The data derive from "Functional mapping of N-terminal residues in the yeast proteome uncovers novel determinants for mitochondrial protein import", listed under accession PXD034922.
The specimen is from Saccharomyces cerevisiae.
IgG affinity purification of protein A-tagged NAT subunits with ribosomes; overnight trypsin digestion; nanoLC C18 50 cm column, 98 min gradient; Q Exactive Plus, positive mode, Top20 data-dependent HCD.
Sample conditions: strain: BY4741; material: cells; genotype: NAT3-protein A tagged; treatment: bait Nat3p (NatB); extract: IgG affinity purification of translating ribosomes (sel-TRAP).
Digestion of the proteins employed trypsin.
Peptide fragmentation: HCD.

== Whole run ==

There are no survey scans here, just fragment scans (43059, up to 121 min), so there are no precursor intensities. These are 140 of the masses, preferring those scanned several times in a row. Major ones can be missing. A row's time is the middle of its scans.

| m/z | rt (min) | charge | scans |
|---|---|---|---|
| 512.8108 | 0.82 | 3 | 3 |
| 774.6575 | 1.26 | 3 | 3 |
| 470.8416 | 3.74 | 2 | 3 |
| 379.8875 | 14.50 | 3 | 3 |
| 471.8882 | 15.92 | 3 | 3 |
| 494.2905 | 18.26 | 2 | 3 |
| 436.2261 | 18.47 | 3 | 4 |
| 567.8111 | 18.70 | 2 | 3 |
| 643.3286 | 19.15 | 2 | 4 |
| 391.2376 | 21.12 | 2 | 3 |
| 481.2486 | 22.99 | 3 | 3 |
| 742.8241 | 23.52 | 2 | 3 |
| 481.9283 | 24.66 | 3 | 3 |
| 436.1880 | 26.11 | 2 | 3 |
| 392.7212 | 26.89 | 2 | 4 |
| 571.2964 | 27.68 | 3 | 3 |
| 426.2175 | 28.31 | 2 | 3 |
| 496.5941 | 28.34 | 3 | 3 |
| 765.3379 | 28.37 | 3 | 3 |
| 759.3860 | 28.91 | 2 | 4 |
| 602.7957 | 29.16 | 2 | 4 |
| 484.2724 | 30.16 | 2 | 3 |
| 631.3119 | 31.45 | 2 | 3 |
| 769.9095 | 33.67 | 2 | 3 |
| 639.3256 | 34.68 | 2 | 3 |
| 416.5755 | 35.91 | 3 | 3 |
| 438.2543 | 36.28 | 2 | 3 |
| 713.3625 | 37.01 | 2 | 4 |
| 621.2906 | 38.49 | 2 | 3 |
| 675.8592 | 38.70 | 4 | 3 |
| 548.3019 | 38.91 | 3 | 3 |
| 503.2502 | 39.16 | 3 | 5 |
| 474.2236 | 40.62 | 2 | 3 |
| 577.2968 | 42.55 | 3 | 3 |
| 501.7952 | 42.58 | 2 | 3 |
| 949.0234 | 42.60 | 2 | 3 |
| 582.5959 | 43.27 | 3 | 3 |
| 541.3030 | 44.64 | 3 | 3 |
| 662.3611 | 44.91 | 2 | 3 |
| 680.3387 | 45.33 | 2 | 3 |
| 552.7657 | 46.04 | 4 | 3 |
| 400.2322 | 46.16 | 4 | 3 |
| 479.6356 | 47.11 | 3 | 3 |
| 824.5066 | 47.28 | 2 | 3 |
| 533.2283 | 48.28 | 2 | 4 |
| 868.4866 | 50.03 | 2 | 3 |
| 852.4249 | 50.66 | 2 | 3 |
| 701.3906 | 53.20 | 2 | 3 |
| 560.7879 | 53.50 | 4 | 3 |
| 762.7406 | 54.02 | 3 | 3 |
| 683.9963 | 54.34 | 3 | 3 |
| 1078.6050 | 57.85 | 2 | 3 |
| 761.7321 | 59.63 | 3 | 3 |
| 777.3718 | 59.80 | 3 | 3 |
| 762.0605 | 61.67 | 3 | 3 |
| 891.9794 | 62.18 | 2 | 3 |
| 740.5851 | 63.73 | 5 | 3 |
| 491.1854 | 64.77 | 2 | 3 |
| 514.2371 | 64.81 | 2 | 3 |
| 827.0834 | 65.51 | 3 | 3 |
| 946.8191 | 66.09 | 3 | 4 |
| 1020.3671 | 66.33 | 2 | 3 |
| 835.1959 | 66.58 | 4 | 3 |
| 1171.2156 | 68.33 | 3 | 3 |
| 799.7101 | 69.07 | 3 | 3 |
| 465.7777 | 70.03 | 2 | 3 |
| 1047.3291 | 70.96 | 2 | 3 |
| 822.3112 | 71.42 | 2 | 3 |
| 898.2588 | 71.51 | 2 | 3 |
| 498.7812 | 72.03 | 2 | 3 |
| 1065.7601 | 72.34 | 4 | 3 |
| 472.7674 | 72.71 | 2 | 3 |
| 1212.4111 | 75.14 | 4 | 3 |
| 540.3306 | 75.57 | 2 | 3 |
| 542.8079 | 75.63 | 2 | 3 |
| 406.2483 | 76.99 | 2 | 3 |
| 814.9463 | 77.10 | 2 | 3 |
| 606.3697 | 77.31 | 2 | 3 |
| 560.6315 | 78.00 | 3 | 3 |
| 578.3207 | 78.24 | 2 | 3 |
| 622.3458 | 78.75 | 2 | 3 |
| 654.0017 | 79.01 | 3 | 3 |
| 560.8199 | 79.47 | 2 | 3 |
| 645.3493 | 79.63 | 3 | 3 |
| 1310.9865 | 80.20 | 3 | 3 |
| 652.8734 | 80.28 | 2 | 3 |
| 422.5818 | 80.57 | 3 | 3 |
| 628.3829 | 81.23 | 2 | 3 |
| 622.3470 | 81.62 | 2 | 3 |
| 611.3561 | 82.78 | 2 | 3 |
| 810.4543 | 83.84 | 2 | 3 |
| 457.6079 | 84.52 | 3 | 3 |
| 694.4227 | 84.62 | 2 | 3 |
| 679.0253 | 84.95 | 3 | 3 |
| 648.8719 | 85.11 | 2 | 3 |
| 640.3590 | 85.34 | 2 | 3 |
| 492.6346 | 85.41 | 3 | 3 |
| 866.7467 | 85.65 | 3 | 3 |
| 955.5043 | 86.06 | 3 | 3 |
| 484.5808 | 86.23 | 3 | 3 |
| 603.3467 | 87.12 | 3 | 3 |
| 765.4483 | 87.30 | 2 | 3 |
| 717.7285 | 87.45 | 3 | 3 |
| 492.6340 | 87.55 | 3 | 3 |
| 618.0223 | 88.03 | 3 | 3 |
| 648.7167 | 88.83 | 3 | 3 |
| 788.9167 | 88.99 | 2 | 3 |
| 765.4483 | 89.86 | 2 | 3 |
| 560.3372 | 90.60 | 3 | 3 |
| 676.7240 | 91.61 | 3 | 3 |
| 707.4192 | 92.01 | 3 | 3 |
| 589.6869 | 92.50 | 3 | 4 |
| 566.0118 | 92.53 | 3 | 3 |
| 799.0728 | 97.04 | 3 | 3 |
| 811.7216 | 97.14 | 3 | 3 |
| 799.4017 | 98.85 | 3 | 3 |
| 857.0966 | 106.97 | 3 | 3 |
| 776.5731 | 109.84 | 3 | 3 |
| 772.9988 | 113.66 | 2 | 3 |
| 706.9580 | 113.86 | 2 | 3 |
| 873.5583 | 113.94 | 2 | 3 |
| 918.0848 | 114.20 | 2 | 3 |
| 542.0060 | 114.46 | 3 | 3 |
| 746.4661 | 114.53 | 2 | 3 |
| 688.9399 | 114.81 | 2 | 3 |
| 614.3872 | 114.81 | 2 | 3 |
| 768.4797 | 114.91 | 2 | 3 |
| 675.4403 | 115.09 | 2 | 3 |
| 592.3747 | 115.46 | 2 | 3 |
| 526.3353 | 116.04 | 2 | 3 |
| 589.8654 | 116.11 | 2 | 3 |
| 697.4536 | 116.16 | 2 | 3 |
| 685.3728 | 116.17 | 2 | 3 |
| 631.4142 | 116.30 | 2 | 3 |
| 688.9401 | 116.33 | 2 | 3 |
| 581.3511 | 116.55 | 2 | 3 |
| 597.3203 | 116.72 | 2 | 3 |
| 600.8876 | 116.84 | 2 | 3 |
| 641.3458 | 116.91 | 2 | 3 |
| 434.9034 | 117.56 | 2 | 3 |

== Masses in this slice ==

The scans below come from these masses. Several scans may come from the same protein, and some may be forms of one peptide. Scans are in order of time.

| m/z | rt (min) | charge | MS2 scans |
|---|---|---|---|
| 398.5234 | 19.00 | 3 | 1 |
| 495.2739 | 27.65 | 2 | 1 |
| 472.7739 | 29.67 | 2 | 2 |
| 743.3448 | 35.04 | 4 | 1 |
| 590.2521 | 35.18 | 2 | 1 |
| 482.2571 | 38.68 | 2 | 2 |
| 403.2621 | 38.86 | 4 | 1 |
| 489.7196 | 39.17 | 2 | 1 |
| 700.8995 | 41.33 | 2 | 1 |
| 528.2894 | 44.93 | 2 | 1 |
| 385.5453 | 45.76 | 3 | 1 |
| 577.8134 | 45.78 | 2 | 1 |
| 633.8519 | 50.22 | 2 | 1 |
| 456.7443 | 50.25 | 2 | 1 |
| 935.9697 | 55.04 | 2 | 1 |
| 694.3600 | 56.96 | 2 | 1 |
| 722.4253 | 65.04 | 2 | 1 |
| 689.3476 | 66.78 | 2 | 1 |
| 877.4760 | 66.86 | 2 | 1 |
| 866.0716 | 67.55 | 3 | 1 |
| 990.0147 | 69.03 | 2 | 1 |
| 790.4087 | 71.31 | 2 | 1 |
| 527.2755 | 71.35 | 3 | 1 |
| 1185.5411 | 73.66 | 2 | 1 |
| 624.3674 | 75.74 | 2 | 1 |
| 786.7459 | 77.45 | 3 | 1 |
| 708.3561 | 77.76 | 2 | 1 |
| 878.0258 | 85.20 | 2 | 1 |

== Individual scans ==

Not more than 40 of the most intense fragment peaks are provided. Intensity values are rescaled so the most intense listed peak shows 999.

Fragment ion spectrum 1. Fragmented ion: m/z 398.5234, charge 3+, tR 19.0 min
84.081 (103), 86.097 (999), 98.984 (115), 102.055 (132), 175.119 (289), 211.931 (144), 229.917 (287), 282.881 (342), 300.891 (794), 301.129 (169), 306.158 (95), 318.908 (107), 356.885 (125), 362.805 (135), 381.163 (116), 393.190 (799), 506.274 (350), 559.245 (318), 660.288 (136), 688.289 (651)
Assigned peaks:
86.097 imm. L/I
393.190 y(3)
688.289 b(6)
506.274 y(4)
559.245 b(5)
175.119 y(1)
660.288 a(6)
102.055 imm. E
306.158 y(2)
Best candidate: DRETGEISMR
Certainty: 99%
Other contenders: none
Protein: Ribosome biogenesis protein SSF1 (SSF1, P38789) (or a close relative)

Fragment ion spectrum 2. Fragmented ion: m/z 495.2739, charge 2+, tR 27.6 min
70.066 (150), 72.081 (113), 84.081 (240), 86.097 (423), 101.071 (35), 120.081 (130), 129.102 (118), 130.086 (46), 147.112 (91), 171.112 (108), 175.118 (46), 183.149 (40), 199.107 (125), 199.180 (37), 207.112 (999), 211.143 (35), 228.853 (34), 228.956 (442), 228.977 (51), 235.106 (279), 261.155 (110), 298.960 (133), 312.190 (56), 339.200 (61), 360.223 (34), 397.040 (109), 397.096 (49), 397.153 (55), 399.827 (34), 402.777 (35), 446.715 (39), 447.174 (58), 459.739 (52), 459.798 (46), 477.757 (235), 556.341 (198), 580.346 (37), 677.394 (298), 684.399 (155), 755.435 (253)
Assigned peaks:
207.112 a(2)
235.106 b(2)
755.435 y(8)
84.081 imm. K-NH3
556.341 y(5)
684.399 y(7)
70.066 imm. P
120.081 imm. F
129.102 y(1)-H2O
72.081 imm. V
261.155 y(2)
147.112 y(1)
130.086 y(1)-NH3
360.223 y(3)
Best candidate: SFAGAPVVNK
Certainty: 99%
Other contenders: none
Protein: AMP deaminase (AMD1, P15274)

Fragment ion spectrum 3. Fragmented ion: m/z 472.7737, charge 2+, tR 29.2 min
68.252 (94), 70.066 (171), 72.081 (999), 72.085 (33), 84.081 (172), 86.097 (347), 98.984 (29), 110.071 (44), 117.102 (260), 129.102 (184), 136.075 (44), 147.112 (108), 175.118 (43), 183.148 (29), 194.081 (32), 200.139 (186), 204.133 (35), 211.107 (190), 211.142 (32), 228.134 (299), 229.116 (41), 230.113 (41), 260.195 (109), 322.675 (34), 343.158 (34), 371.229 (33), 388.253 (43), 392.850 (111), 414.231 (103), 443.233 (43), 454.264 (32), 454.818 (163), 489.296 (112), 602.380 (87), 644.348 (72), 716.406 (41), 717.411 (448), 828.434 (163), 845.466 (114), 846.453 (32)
Assigned peaks:
72.081 imm. V
717.411 y(6)
86.097 imm. L/I
228.134 b(2)
211.107 b(2)-NH3
200.139 a(2)
129.102 y(1)-H2O
84.081 imm. K-NH3
828.434 y(7)-NH3
845.466 y(7)
489.296 y(4)
260.195 y(2)
147.112 y(1)
414.231 y(7)-H2O^2
602.380 y(5)
388.253 y(3)
229.116 internal DL
230.113 internal TQ
343.158 b(3)
371.229 y(3)-NH3
Best candidate: VQDLTQLK
Certainty: 99%
Other contenders: none
Protein: mRNA 3'-end-processing protein RNA14 (RNA14, P25298)

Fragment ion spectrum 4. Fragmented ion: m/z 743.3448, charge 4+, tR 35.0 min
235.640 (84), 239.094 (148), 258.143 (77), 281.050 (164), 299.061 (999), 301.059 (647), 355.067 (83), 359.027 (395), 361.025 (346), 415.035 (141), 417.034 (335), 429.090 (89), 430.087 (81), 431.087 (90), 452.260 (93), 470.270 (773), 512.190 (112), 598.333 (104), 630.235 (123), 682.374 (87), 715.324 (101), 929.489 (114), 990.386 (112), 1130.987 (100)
Assigned peaks:
470.270 y(4)
990.386 b(8)
598.333 y(5)
452.260 y(4)-H2O
682.374 y(12)^2
235.640 y(4)^2
258.143 b(2)
Best candidate: EKETEEEDVEMEEPKPSENLQPTPR
Certainty: 60%
Other contenders: none
Protein: Ribosome biogenesis protein SSF1 (SSF1, P38789), if the peptide is right

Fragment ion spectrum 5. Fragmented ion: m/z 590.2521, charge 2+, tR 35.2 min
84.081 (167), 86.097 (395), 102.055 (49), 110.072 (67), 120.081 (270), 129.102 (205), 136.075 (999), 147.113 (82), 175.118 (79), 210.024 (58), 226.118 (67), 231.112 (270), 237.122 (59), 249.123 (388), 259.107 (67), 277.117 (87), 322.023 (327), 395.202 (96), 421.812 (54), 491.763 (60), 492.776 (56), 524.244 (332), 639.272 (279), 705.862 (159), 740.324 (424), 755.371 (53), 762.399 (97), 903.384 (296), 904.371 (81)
Assigned peaks:
136.075 imm. Y
740.324 y(6)
249.123 a(2)
524.244 y(4)
903.384 y(7)
639.272 y(5)
120.081 imm. F
395.202 y(3)
277.117 b(2)
175.118 y(1)
259.107 b(2)-H2O
102.055 a(1)
Best candidate: EFYTDEGYR
Certainty: 99%
Other contenders: none
Protein: Putative transcriptional regulatory protein YJL206C (YJL206C, P39529)

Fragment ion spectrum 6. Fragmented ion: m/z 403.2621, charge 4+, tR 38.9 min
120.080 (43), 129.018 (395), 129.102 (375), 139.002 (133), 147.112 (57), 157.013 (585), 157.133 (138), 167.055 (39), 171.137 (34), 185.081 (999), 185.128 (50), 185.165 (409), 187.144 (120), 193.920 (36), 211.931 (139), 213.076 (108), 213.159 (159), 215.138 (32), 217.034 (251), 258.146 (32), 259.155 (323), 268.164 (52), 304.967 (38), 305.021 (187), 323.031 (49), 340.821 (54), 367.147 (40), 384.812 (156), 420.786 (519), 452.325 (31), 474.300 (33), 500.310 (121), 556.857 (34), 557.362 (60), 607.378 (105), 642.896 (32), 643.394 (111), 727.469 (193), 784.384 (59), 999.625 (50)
Assigned peaks:
185.165 a(2)
129.102 y(1)-H2O
727.469 y(6)
213.159 b(2)
500.310 y(9)^2
607.378 y(11)^2
147.112 y(1)
999.625 y(9)
556.857 y(10)^2
258.146 y(2)-H2O
642.896 y(12)^2
Best candidate: IVLATLSGKPIKIEK
Certainty: 99%
Other contenders: none
Protein: rRNA processing protein RCL1 (RCL1, Q08096)

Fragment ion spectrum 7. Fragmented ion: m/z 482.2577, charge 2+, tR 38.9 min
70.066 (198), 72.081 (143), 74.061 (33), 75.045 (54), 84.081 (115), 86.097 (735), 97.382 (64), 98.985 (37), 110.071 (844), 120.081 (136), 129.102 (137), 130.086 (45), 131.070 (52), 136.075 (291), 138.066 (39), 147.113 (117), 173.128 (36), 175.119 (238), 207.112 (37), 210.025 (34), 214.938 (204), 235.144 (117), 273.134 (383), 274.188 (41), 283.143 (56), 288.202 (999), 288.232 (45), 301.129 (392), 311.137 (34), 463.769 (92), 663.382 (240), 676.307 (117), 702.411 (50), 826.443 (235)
Assigned peaks:
288.202 y(2)
110.071 imm. H
86.097 imm. L/I
301.129 b(2)
273.134 a(2)
136.075 imm. Y
663.382 y(5)
175.119 y(1)
826.443 y(6)
120.081 imm. F
676.307 b(5)
283.143 internal YF-CO
311.137 internal YF
Best candidate: HYFIDIR
Certainty: 95%
Other contenders: none
Protein: Ribosome biogenesis protein SSF1 (SSF1, P38789) (or a close relative)

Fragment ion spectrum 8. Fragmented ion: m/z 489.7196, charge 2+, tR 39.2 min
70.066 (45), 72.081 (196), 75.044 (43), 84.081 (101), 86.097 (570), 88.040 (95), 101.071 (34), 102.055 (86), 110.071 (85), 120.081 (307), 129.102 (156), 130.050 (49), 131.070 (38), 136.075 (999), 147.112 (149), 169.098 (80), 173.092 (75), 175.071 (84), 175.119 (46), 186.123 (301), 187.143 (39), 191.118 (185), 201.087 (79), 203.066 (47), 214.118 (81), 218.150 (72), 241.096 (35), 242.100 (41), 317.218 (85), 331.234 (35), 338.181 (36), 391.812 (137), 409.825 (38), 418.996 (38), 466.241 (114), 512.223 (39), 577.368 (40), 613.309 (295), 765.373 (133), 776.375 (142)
Assigned peaks:
136.075 imm. Y
120.081 imm. F
613.309 y(4)
776.375 y(5)
466.241 y(3)
88.040 a(1)
175.071 a(2)
203.066 b(2)
175.119 y(1)
338.181 y(2)
101.071 imm. Q
Best candidate: DSYFQYR
Certainty: 99%
Other contenders: none
Protein: Anaphase-promoting complex subunit SWM1 (SWM1, Q12379)

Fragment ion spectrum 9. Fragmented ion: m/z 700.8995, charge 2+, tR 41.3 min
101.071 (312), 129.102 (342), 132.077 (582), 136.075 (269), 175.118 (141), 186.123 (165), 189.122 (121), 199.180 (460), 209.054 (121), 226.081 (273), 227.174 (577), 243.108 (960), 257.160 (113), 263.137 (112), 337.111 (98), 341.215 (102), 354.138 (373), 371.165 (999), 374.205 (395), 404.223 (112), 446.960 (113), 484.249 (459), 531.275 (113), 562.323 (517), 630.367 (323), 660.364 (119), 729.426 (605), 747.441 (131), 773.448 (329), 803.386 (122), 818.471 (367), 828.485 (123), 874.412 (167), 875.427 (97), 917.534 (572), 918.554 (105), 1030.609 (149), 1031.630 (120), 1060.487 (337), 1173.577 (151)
Assigned peaks:
371.165 b(3)
243.108 b(2)
917.534 y(9)
562.323 y(5)
484.249 b(4)
374.205 internal PLY
354.138 b(3)-NH3
818.471 y(8)
101.071 imm. Q
226.081 b(2)-NH3
136.075 imm. Y
186.123 internal GK
1030.609 y(10)
747.441 y(7)
189.122 y(2)
257.160 internal AGK
263.137 internal YV
341.215 internal QIV
Best candidate: NQQIVAGKPLYVA
Certainty: 99%
Other contenders: none
Protein: Polyadenylate-binding protein, cytoplasmic and nuclear (PAB1, P04147)

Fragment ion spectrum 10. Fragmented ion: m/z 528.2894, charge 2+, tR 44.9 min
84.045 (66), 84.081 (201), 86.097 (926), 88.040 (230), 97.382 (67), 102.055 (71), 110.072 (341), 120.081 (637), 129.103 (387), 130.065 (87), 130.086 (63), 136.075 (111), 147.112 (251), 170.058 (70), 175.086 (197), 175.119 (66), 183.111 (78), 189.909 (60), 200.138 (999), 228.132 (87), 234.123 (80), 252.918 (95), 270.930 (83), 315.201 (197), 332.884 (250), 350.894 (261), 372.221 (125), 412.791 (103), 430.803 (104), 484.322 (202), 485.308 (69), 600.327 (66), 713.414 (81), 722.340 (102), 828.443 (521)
Assigned peaks:
200.138 a(2)
86.097 imm. L/I
828.443 y(8)
129.103 y(1)-H2O
147.112 y(1)
88.040 imm. D
84.081 imm. K-NH3
315.201 y(3)
372.221 y(4)
228.132 b(2)
713.414 y(7)
485.308 y(5)
600.327 y(6)
130.086 y(1)-NH3
Best candidate: NIDIDLGPAK
Certainty: 99%
Other contenders: none
Protein: Fork head protein homolog 1 (FKH1, P40466)

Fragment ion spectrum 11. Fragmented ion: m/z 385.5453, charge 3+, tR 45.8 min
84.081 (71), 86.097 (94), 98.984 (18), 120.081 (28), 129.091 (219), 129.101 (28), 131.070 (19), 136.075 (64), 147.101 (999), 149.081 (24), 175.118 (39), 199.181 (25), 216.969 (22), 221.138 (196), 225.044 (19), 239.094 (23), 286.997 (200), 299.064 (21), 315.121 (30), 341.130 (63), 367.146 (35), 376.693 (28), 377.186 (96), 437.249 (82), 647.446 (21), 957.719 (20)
Assigned peaks:
86.097 imm. L/I
437.249 y(3)
84.081 imm. K-NH3
136.075 imm. Y
175.118 y(1)
120.081 imm. F
Best candidate: KFDLDVYVR
Certainty: 85%
Other contenders: none
Protein: COMPASS component SHG1 (SHG1, P38337)

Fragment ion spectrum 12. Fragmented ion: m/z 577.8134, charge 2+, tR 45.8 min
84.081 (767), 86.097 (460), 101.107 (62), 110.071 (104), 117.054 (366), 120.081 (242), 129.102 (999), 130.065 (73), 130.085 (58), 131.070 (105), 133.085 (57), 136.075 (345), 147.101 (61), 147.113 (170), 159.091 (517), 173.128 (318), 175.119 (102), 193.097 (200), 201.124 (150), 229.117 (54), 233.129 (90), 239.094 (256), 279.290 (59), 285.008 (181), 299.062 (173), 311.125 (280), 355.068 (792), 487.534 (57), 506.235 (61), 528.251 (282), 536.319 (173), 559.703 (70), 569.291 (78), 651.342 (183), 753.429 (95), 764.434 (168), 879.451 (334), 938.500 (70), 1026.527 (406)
Assigned peaks:
84.081 imm. K-NH3
86.097 imm. L/I
1026.527 y(8)
136.075 imm. Y
879.451 y(7)
120.081 imm. F
651.342 y(5)
536.319 y(4)
764.434 y(6)
175.119 y(1)
569.291 precursor-NH3^2
101.107 a(1)
Best candidate: KFDLDVYVR
Certainty: 99%
Other contenders: none
Protein: COMPASS component SHG1 (SHG1, P38337)

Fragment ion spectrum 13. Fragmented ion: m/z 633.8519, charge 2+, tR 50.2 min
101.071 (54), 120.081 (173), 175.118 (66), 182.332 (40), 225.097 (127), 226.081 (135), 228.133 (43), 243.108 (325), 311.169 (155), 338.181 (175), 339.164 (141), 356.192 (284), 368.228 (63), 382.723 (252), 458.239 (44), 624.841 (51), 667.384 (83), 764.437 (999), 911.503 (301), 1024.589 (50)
Assigned peaks:
764.437 y(7)
243.108 b(2)
911.503 y(8)
356.192 b(3)
382.723 y(7)^2
338.181 b(3)-H2O
120.081 imm. F
339.164 b(3)-NH3
226.081 b(2)-NH3
225.097 b(2)-H2O
667.384 y(6)
175.118 y(1)
101.071 a(1)
624.841 precursor-H2O^2
1024.589 y(9)
228.133 internal NI
Best candidate: QNIFPPLNPAR
Certainty: 99%
Other contenders: none
Protein: Ribosome biogenesis protein SSF1 (SSF1, P38789) (or a close relative)

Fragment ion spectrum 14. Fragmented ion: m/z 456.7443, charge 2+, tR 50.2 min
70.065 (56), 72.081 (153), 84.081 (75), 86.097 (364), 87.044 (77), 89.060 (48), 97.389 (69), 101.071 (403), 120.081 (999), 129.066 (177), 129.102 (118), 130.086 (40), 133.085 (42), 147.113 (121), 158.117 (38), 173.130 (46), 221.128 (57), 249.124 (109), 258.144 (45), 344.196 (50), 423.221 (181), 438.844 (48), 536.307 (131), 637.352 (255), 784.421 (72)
Assigned peaks:
120.081 imm. F
101.071 a(2)
86.097 imm. L/I
637.352 y(5)
423.221 y(3)
129.066 b(2)
536.307 y(4)
147.113 y(1)
129.102 y(1)-H2O
249.124 internal FT
84.081 imm. K-NH3
784.421 y(6)
221.128 internal FT-CO
258.144 y(2)-H2O
130.086 y(1)-NH3
Best candidate: GAFTLFEK
Certainty: 99%
Other contenders: none
Protein: Ribonuclease P protein component, mitochondrial (RPM2, Q02773)

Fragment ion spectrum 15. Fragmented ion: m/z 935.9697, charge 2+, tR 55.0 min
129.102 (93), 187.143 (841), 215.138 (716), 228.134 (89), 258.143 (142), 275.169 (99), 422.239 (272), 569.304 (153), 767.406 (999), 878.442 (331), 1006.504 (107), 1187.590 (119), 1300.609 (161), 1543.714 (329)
Assigned peaks:
767.406 y(6)
187.143 a(2)
215.138 b(2)
878.442 y(7)-NH3
1543.714 y(12)
422.239 y(3)
569.304 y(4)
258.143 y(2)-NH3
1006.504 y(8)-NH3
275.169 y(2)
129.102 y(1)-H2O
228.134 internal IN
Best candidate: TLINENYQQPTFFQK
Certainty: 99%
Other contenders: none
Protein: Peroxisomal protein 2 (PXP2, P47148)

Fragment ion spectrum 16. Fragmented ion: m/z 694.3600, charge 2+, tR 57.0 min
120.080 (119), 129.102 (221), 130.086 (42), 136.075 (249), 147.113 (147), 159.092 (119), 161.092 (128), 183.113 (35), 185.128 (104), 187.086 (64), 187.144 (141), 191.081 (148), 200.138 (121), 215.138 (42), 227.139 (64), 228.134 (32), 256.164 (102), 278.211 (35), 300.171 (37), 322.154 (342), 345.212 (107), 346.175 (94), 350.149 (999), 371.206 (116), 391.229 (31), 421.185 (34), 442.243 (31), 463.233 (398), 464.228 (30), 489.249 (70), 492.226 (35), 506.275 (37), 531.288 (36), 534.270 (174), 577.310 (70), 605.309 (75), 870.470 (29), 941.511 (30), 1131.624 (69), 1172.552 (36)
Assigned peaks: nothing assigned
Best candidate: unidentified

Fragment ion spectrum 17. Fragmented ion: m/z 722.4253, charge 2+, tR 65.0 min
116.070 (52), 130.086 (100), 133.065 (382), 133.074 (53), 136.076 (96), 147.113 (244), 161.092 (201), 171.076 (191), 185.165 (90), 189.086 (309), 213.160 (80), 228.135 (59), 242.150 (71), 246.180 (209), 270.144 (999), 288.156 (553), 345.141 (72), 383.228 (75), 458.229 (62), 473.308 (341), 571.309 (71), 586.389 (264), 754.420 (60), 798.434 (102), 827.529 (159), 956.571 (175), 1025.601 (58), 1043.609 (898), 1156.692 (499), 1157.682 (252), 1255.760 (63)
Assigned peaks:
270.144 b(3)-H2O
1043.609 y(9)
288.156 b(3)
1156.692 y(10)
473.308 y(4)
189.086 b(2)
586.389 y(5)
147.113 y(1)
246.180 y(2)
161.092 a(2)
171.076 b(2)-H2O
956.571 y(8)
827.529 y(7)
130.086 y(1)-NH3
185.165 internal VL-CO
213.160 internal VL
383.228 b(4)-H2O
345.141 internal SEQ
242.150 internal QL
1255.760 y(11)
228.135 internal LN
1025.601 y(9)-H2O
Best candidate: TSVLSEQLLNIVK
Certainty: 99%
Other contenders: none
Protein: Putative transcriptional regulatory protein YJL206C (YJL206C, P39529)

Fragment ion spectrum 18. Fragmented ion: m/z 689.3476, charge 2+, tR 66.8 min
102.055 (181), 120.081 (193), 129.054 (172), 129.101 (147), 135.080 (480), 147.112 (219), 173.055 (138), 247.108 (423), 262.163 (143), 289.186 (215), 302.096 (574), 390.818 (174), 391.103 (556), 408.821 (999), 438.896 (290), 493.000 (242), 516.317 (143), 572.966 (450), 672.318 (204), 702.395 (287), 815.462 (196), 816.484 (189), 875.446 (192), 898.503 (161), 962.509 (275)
Assigned peaks: nothing assigned
Best candidate: no peptide assigned

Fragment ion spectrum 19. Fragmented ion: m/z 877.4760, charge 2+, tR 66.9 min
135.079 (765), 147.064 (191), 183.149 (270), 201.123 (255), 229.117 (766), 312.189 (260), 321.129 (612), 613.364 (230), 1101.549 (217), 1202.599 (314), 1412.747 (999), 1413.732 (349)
Assigned peaks:
1412.747 y(12)
229.117 b(2)
1202.599 y(10)
312.189 internal PLT
201.123 a(2)
613.364 y(5)
1101.549 y(9)
Best candidate: EVIPLTMEVEPEVIR
Certainty: 90%
Other contenders: none
Protein: Something about silencing protein 4 (SAS4, Q04003)

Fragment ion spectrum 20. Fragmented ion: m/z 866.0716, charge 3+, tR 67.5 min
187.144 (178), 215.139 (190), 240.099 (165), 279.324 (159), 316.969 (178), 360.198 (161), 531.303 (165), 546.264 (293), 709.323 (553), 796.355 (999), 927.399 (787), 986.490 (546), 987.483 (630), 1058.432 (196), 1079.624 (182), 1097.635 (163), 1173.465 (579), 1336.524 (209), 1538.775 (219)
Assigned peaks:
796.355 y(7)
927.399 y(8)
1173.465 y(10)
709.323 y(6)
546.264 y(5)
1538.775 b(13)
1336.524 y(11)
1058.432 y(9)
215.139 b(2)
187.144 a(2)
360.198 y(3)
Best candidate: TLLKPNDLTTYYDMMSYADNAR
Certainty: 90%
Other contenders: none
Protein: SAGA complex subunit SPT20 (SPT20, P50875)

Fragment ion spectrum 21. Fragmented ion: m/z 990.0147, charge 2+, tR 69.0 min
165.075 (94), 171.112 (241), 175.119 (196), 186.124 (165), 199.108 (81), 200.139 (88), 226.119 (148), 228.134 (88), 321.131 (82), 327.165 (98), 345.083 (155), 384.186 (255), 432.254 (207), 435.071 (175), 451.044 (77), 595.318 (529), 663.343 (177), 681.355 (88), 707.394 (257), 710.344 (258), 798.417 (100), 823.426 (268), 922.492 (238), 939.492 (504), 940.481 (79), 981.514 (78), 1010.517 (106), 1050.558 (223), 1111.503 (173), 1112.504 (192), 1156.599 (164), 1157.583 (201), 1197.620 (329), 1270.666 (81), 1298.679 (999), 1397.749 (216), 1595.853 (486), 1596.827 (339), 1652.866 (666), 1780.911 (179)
Assigned peaks:
1298.679 y(11)
1652.866 y(15)
595.318 y(5)
939.492 y(17)^2
1595.853 y(14)
1197.620 y(10)
823.426 y(7)
710.344 y(6)
384.186 b(4)
171.112 a(2)
922.492 y(8)
1050.558 y(9)
1397.749 y(12)
432.254 y(4)
175.119 y(1)
1780.911 y(16)
663.343 b(7)-H2O
1156.599 b(11)
226.119 internal PQ
798.417 y(14)^2
327.165 b(3)
200.139 internal QV-CO
228.134 internal QV
681.355 b(7)
199.108 b(2)
981.514 precursor-NH3^2
Best candidate: TPQGPTVTFQVLDYSLGR
Certainty: 99%
Other contenders: none
Protein: Ribosome biogenesis protein SSF1 (SSF1, P38789) (or a close relative)

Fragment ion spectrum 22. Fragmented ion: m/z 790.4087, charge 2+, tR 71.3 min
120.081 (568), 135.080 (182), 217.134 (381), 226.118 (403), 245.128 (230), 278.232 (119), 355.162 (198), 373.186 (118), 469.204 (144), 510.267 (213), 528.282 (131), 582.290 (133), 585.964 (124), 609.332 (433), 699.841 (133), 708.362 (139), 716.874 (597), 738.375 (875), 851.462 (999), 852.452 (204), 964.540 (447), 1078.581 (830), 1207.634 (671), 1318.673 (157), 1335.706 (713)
Assigned peaks:
851.462 y(7)
738.375 y(6)
1078.581 y(9)
1335.706 y(11)
1207.634 y(10)
716.874 y(12)^2
120.081 imm. F
964.540 y(8)
609.332 y(5)
226.118 internal PQ
217.134 a(2)
245.128 b(2)
510.267 y(4)
355.162 internal PQE
1318.673 b(11)
469.204 internal PQEN
708.362 y(12)-NH3^2
582.290 internal PQENL
373.186 b(3)
Best candidate: FPQENLIEVFTSR
Certainty: 99%
Other contenders: none
Protein: mRNA 3'-end-processing protein RNA14 (RNA14, P25298)

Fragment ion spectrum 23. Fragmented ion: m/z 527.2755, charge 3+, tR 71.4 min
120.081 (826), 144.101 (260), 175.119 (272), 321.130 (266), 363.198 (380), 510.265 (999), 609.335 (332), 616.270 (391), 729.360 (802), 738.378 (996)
Same neutral mass as scan 22, at another charge and at about the same time. Shared peaks include that scan's y(4), y(5) and y(6).
Assigned peaks:
510.265 y(4)
738.378 y(6)
120.081 imm. F
729.360 b(6)
616.270 b(5)
363.198 y(3)
609.335 y(5)
175.119 y(1)
Best candidate: FPQENLIEVFTSR
Certainty: 99%
Other contenders: none
Protein: mRNA 3'-end-processing protein RNA14 (RNA14, P25298)

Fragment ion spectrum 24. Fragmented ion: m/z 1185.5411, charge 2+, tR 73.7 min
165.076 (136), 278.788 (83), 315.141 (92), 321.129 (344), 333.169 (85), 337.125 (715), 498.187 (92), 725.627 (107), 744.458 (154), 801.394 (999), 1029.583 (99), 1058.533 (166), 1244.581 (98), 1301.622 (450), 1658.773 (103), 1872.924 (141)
Assigned peaks:
801.394 y(7)
1301.622 y(13)
1058.533 y(10)
1658.773 y(16)
1244.581 y(12)
Best candidate: GWSYFAEDIGDAGSIPEELGEK
Certainty: 60%
Other contenders: none
Protein: rRNA processing protein RCL1 (RCL1, Q08096), if the peptide is right

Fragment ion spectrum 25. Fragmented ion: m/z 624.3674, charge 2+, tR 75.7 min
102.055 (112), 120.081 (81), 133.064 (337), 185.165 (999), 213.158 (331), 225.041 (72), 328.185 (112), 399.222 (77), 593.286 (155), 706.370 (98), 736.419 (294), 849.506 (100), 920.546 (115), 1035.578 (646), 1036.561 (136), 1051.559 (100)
Assigned peaks:
185.165 a(2)
1035.578 y(9)
213.158 b(2)
736.419 y(6)
920.546 y(8)
328.185 b(3)
849.506 y(7)
120.081 imm. F
399.222 b(4)
Best candidate: VLDAIDLFLTK
Certainty: 90%
Other contenders: none
Protein: Vacuolar protein sorting-associated protein 54 (VPS54, Q12071)

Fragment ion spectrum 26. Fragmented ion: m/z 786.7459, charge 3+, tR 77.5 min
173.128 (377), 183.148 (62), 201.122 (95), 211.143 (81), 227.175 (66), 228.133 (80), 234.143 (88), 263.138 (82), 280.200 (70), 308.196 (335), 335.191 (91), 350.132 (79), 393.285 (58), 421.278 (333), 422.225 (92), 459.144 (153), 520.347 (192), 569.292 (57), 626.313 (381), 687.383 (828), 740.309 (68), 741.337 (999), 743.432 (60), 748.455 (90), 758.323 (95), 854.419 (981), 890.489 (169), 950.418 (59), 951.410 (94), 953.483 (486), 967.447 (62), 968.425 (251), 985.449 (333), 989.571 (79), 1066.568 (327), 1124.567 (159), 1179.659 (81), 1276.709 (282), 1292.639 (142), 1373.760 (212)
Assigned peaks:
741.337 y(7)
854.419 y(8)
687.383 y(13)^2
953.483 y(9)
626.313 y(6)
173.128 a(2)
308.196 internal PPL
985.449 b(9)
421.278 internal PPLL
1066.568 y(10)
1276.709 y(12)
968.425 b(9)-NH3
1373.760 y(13)
520.347 internal PPLLV
459.144 internal NNDD
1292.639 b(12)
201.122 b(2)
758.323 b(7)
422.225 y(4)
335.191 y(3)
234.143 y(2)
1179.659 y(11)
211.143 internal PL
228.133 internal LN
740.309 b(7)-H2O
227.175 internal LL
183.148 internal PL-CO
967.447 b(9)-H2O
569.292 y(5)
Best candidate: SLNNDDVLNPPLLVLN[Deamidated]GFSTSK
Certainty: 99%
Other contenders: none
Protein: Ribosome biogenesis protein SSF1 (SSF1, P38789) (or a close relative)

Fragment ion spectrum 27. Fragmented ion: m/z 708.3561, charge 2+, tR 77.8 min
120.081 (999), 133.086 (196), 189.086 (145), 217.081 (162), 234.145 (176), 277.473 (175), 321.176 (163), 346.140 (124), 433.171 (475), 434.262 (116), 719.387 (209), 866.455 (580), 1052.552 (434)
Assigned peaks:
120.081 imm. F
866.455 y(8)
433.171 b(4)-H2O
1052.552 y(10)
719.387 y(7)
234.145 y(2)
321.176 y(3)
217.081 b(2)
189.086 a(2)
346.140 b(3)-H2O
434.262 y(4)
Best candidate: DTFSVFGDILSSK
Certainty: 99%
Other contenders: none
Protein: Polyadenylate-binding protein, cytoplasmic and nuclear (PAB1, P04147)

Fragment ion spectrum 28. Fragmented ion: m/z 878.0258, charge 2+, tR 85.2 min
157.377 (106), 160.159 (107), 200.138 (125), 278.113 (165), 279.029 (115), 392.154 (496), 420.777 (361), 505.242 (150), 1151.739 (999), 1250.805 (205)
Assigned peaks:
1151.739 y(10)
392.154 b(3)
1250.805 y(11)
278.113 b(2)
505.242 b(4)
Best candidate: YNNIVPVLNLELLLK
Certainty: 90%
Other contenders: none
Protein: Ribonuclease P protein component, mitochondrial (RPM2, Q02773)

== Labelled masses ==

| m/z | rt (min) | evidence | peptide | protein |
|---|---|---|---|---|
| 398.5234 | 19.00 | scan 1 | DRETGEISMR | SSF1 (or a close relative) |
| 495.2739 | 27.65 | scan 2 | SFAGAPVVNK | AMD1 |
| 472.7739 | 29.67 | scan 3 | VQDLTQLK | RNA14 |
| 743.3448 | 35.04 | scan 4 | EKETEEEDVEMEEPKPSENLQPTPR (uncertain) | SSF1, if the peptide is right |
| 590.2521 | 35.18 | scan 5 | EFYTDEGYR | YJL206C |
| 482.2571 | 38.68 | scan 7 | HYFIDIR | SSF1 (or a close relative) |
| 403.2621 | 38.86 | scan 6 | IVLATLSGKPIKIEK | RCL1 |
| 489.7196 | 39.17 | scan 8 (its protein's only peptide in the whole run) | DSYFQYR | SWM1 (rests on one peptide) |
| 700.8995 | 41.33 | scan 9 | NQQIVAGKPLYVA | PAB1 |
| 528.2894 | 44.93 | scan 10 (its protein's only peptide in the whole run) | NIDIDLGPAK | FKH1 (rests on one peptide) |
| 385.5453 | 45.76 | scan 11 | KFDLDVYVR | SHG1 |
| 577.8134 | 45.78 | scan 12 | KFDLDVYVR | SHG1 |
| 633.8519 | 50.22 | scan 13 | QNIFPPLNPAR | SSF1 (or a close relative) |
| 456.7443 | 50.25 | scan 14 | GAFTLFEK | RPM2 |
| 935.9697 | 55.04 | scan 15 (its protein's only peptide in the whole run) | TLINENYQQPTFFQK | PXP2 (rests on one peptide) |
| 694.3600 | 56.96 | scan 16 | unknown | - |
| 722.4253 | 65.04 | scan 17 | TSVLSEQLLNIVK | YJL206C |
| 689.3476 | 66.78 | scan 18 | unknown | - |
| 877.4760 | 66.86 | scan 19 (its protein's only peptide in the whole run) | EVIPLTMEVEPEVIR | SAS4 (rests on one peptide) |
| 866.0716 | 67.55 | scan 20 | TLLKPNDLTTYYDMMSYADNAR | SPT20 |
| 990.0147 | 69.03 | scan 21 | TPQGPTVTFQVLDYSLGR | SSF1 (or a close relative) |
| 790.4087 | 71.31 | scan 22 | FPQENLIEVFTSR | RNA14 |
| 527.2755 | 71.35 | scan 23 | FPQENLIEVFTSR | RNA14 |
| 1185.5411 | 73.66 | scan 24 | GWSYFAEDIGDAGSIPEELGEK (uncertain) | RCL1, if the peptide is right |
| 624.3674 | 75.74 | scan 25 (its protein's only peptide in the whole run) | VLDAIDLFLTK | VPS54 (rests on one peptide) |
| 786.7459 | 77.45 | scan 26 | SLNNDDVLNPPLLVLN[Deamidated]GFSTSK | SSF1 (or a close relative) |
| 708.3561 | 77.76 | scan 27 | DTFSVFGDILSSK | PAB1 |
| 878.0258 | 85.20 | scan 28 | YNNIVPVLNLELLLK | RPM2 |

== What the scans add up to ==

- Scans 1, 7, 13, 21 and 26: 5 peptides of Ribosome biogenesis protein SSF1 (SSF1, P38789). These scans cover residues 101-118, 129-150, 170-180 and 195-211 of its 453 residues. Each could also come from a close relative. Scan 4 may belong here too.
- Scans 3, 22 and 23: 2 peptides of mRNA 3'-end-processing protein RNA14 (RNA14, P25298). These scans cover residues 513-520 and 550-562 of its 677 residues.
- Scans 5 and 17: 2 peptides of Putative transcriptional regulatory protein YJL206C (YJL206C, P39529). These scans cover residues 261-269 and 622-634 of its 758 residues.
- Scans 9 and 27: 2 peptides of Polyadenylate-binding protein, cytoplasmic and nuclear (PAB1, P04147). These scans cover residues 144-156 and 383-395 of its 577 residues.
- Scans 14 and 28: 2 peptides of Ribonuclease P protein component, mitochondrial (RPM2, Q02773). These scans cover residues 915-929 and 972-979 of its 1202 residues.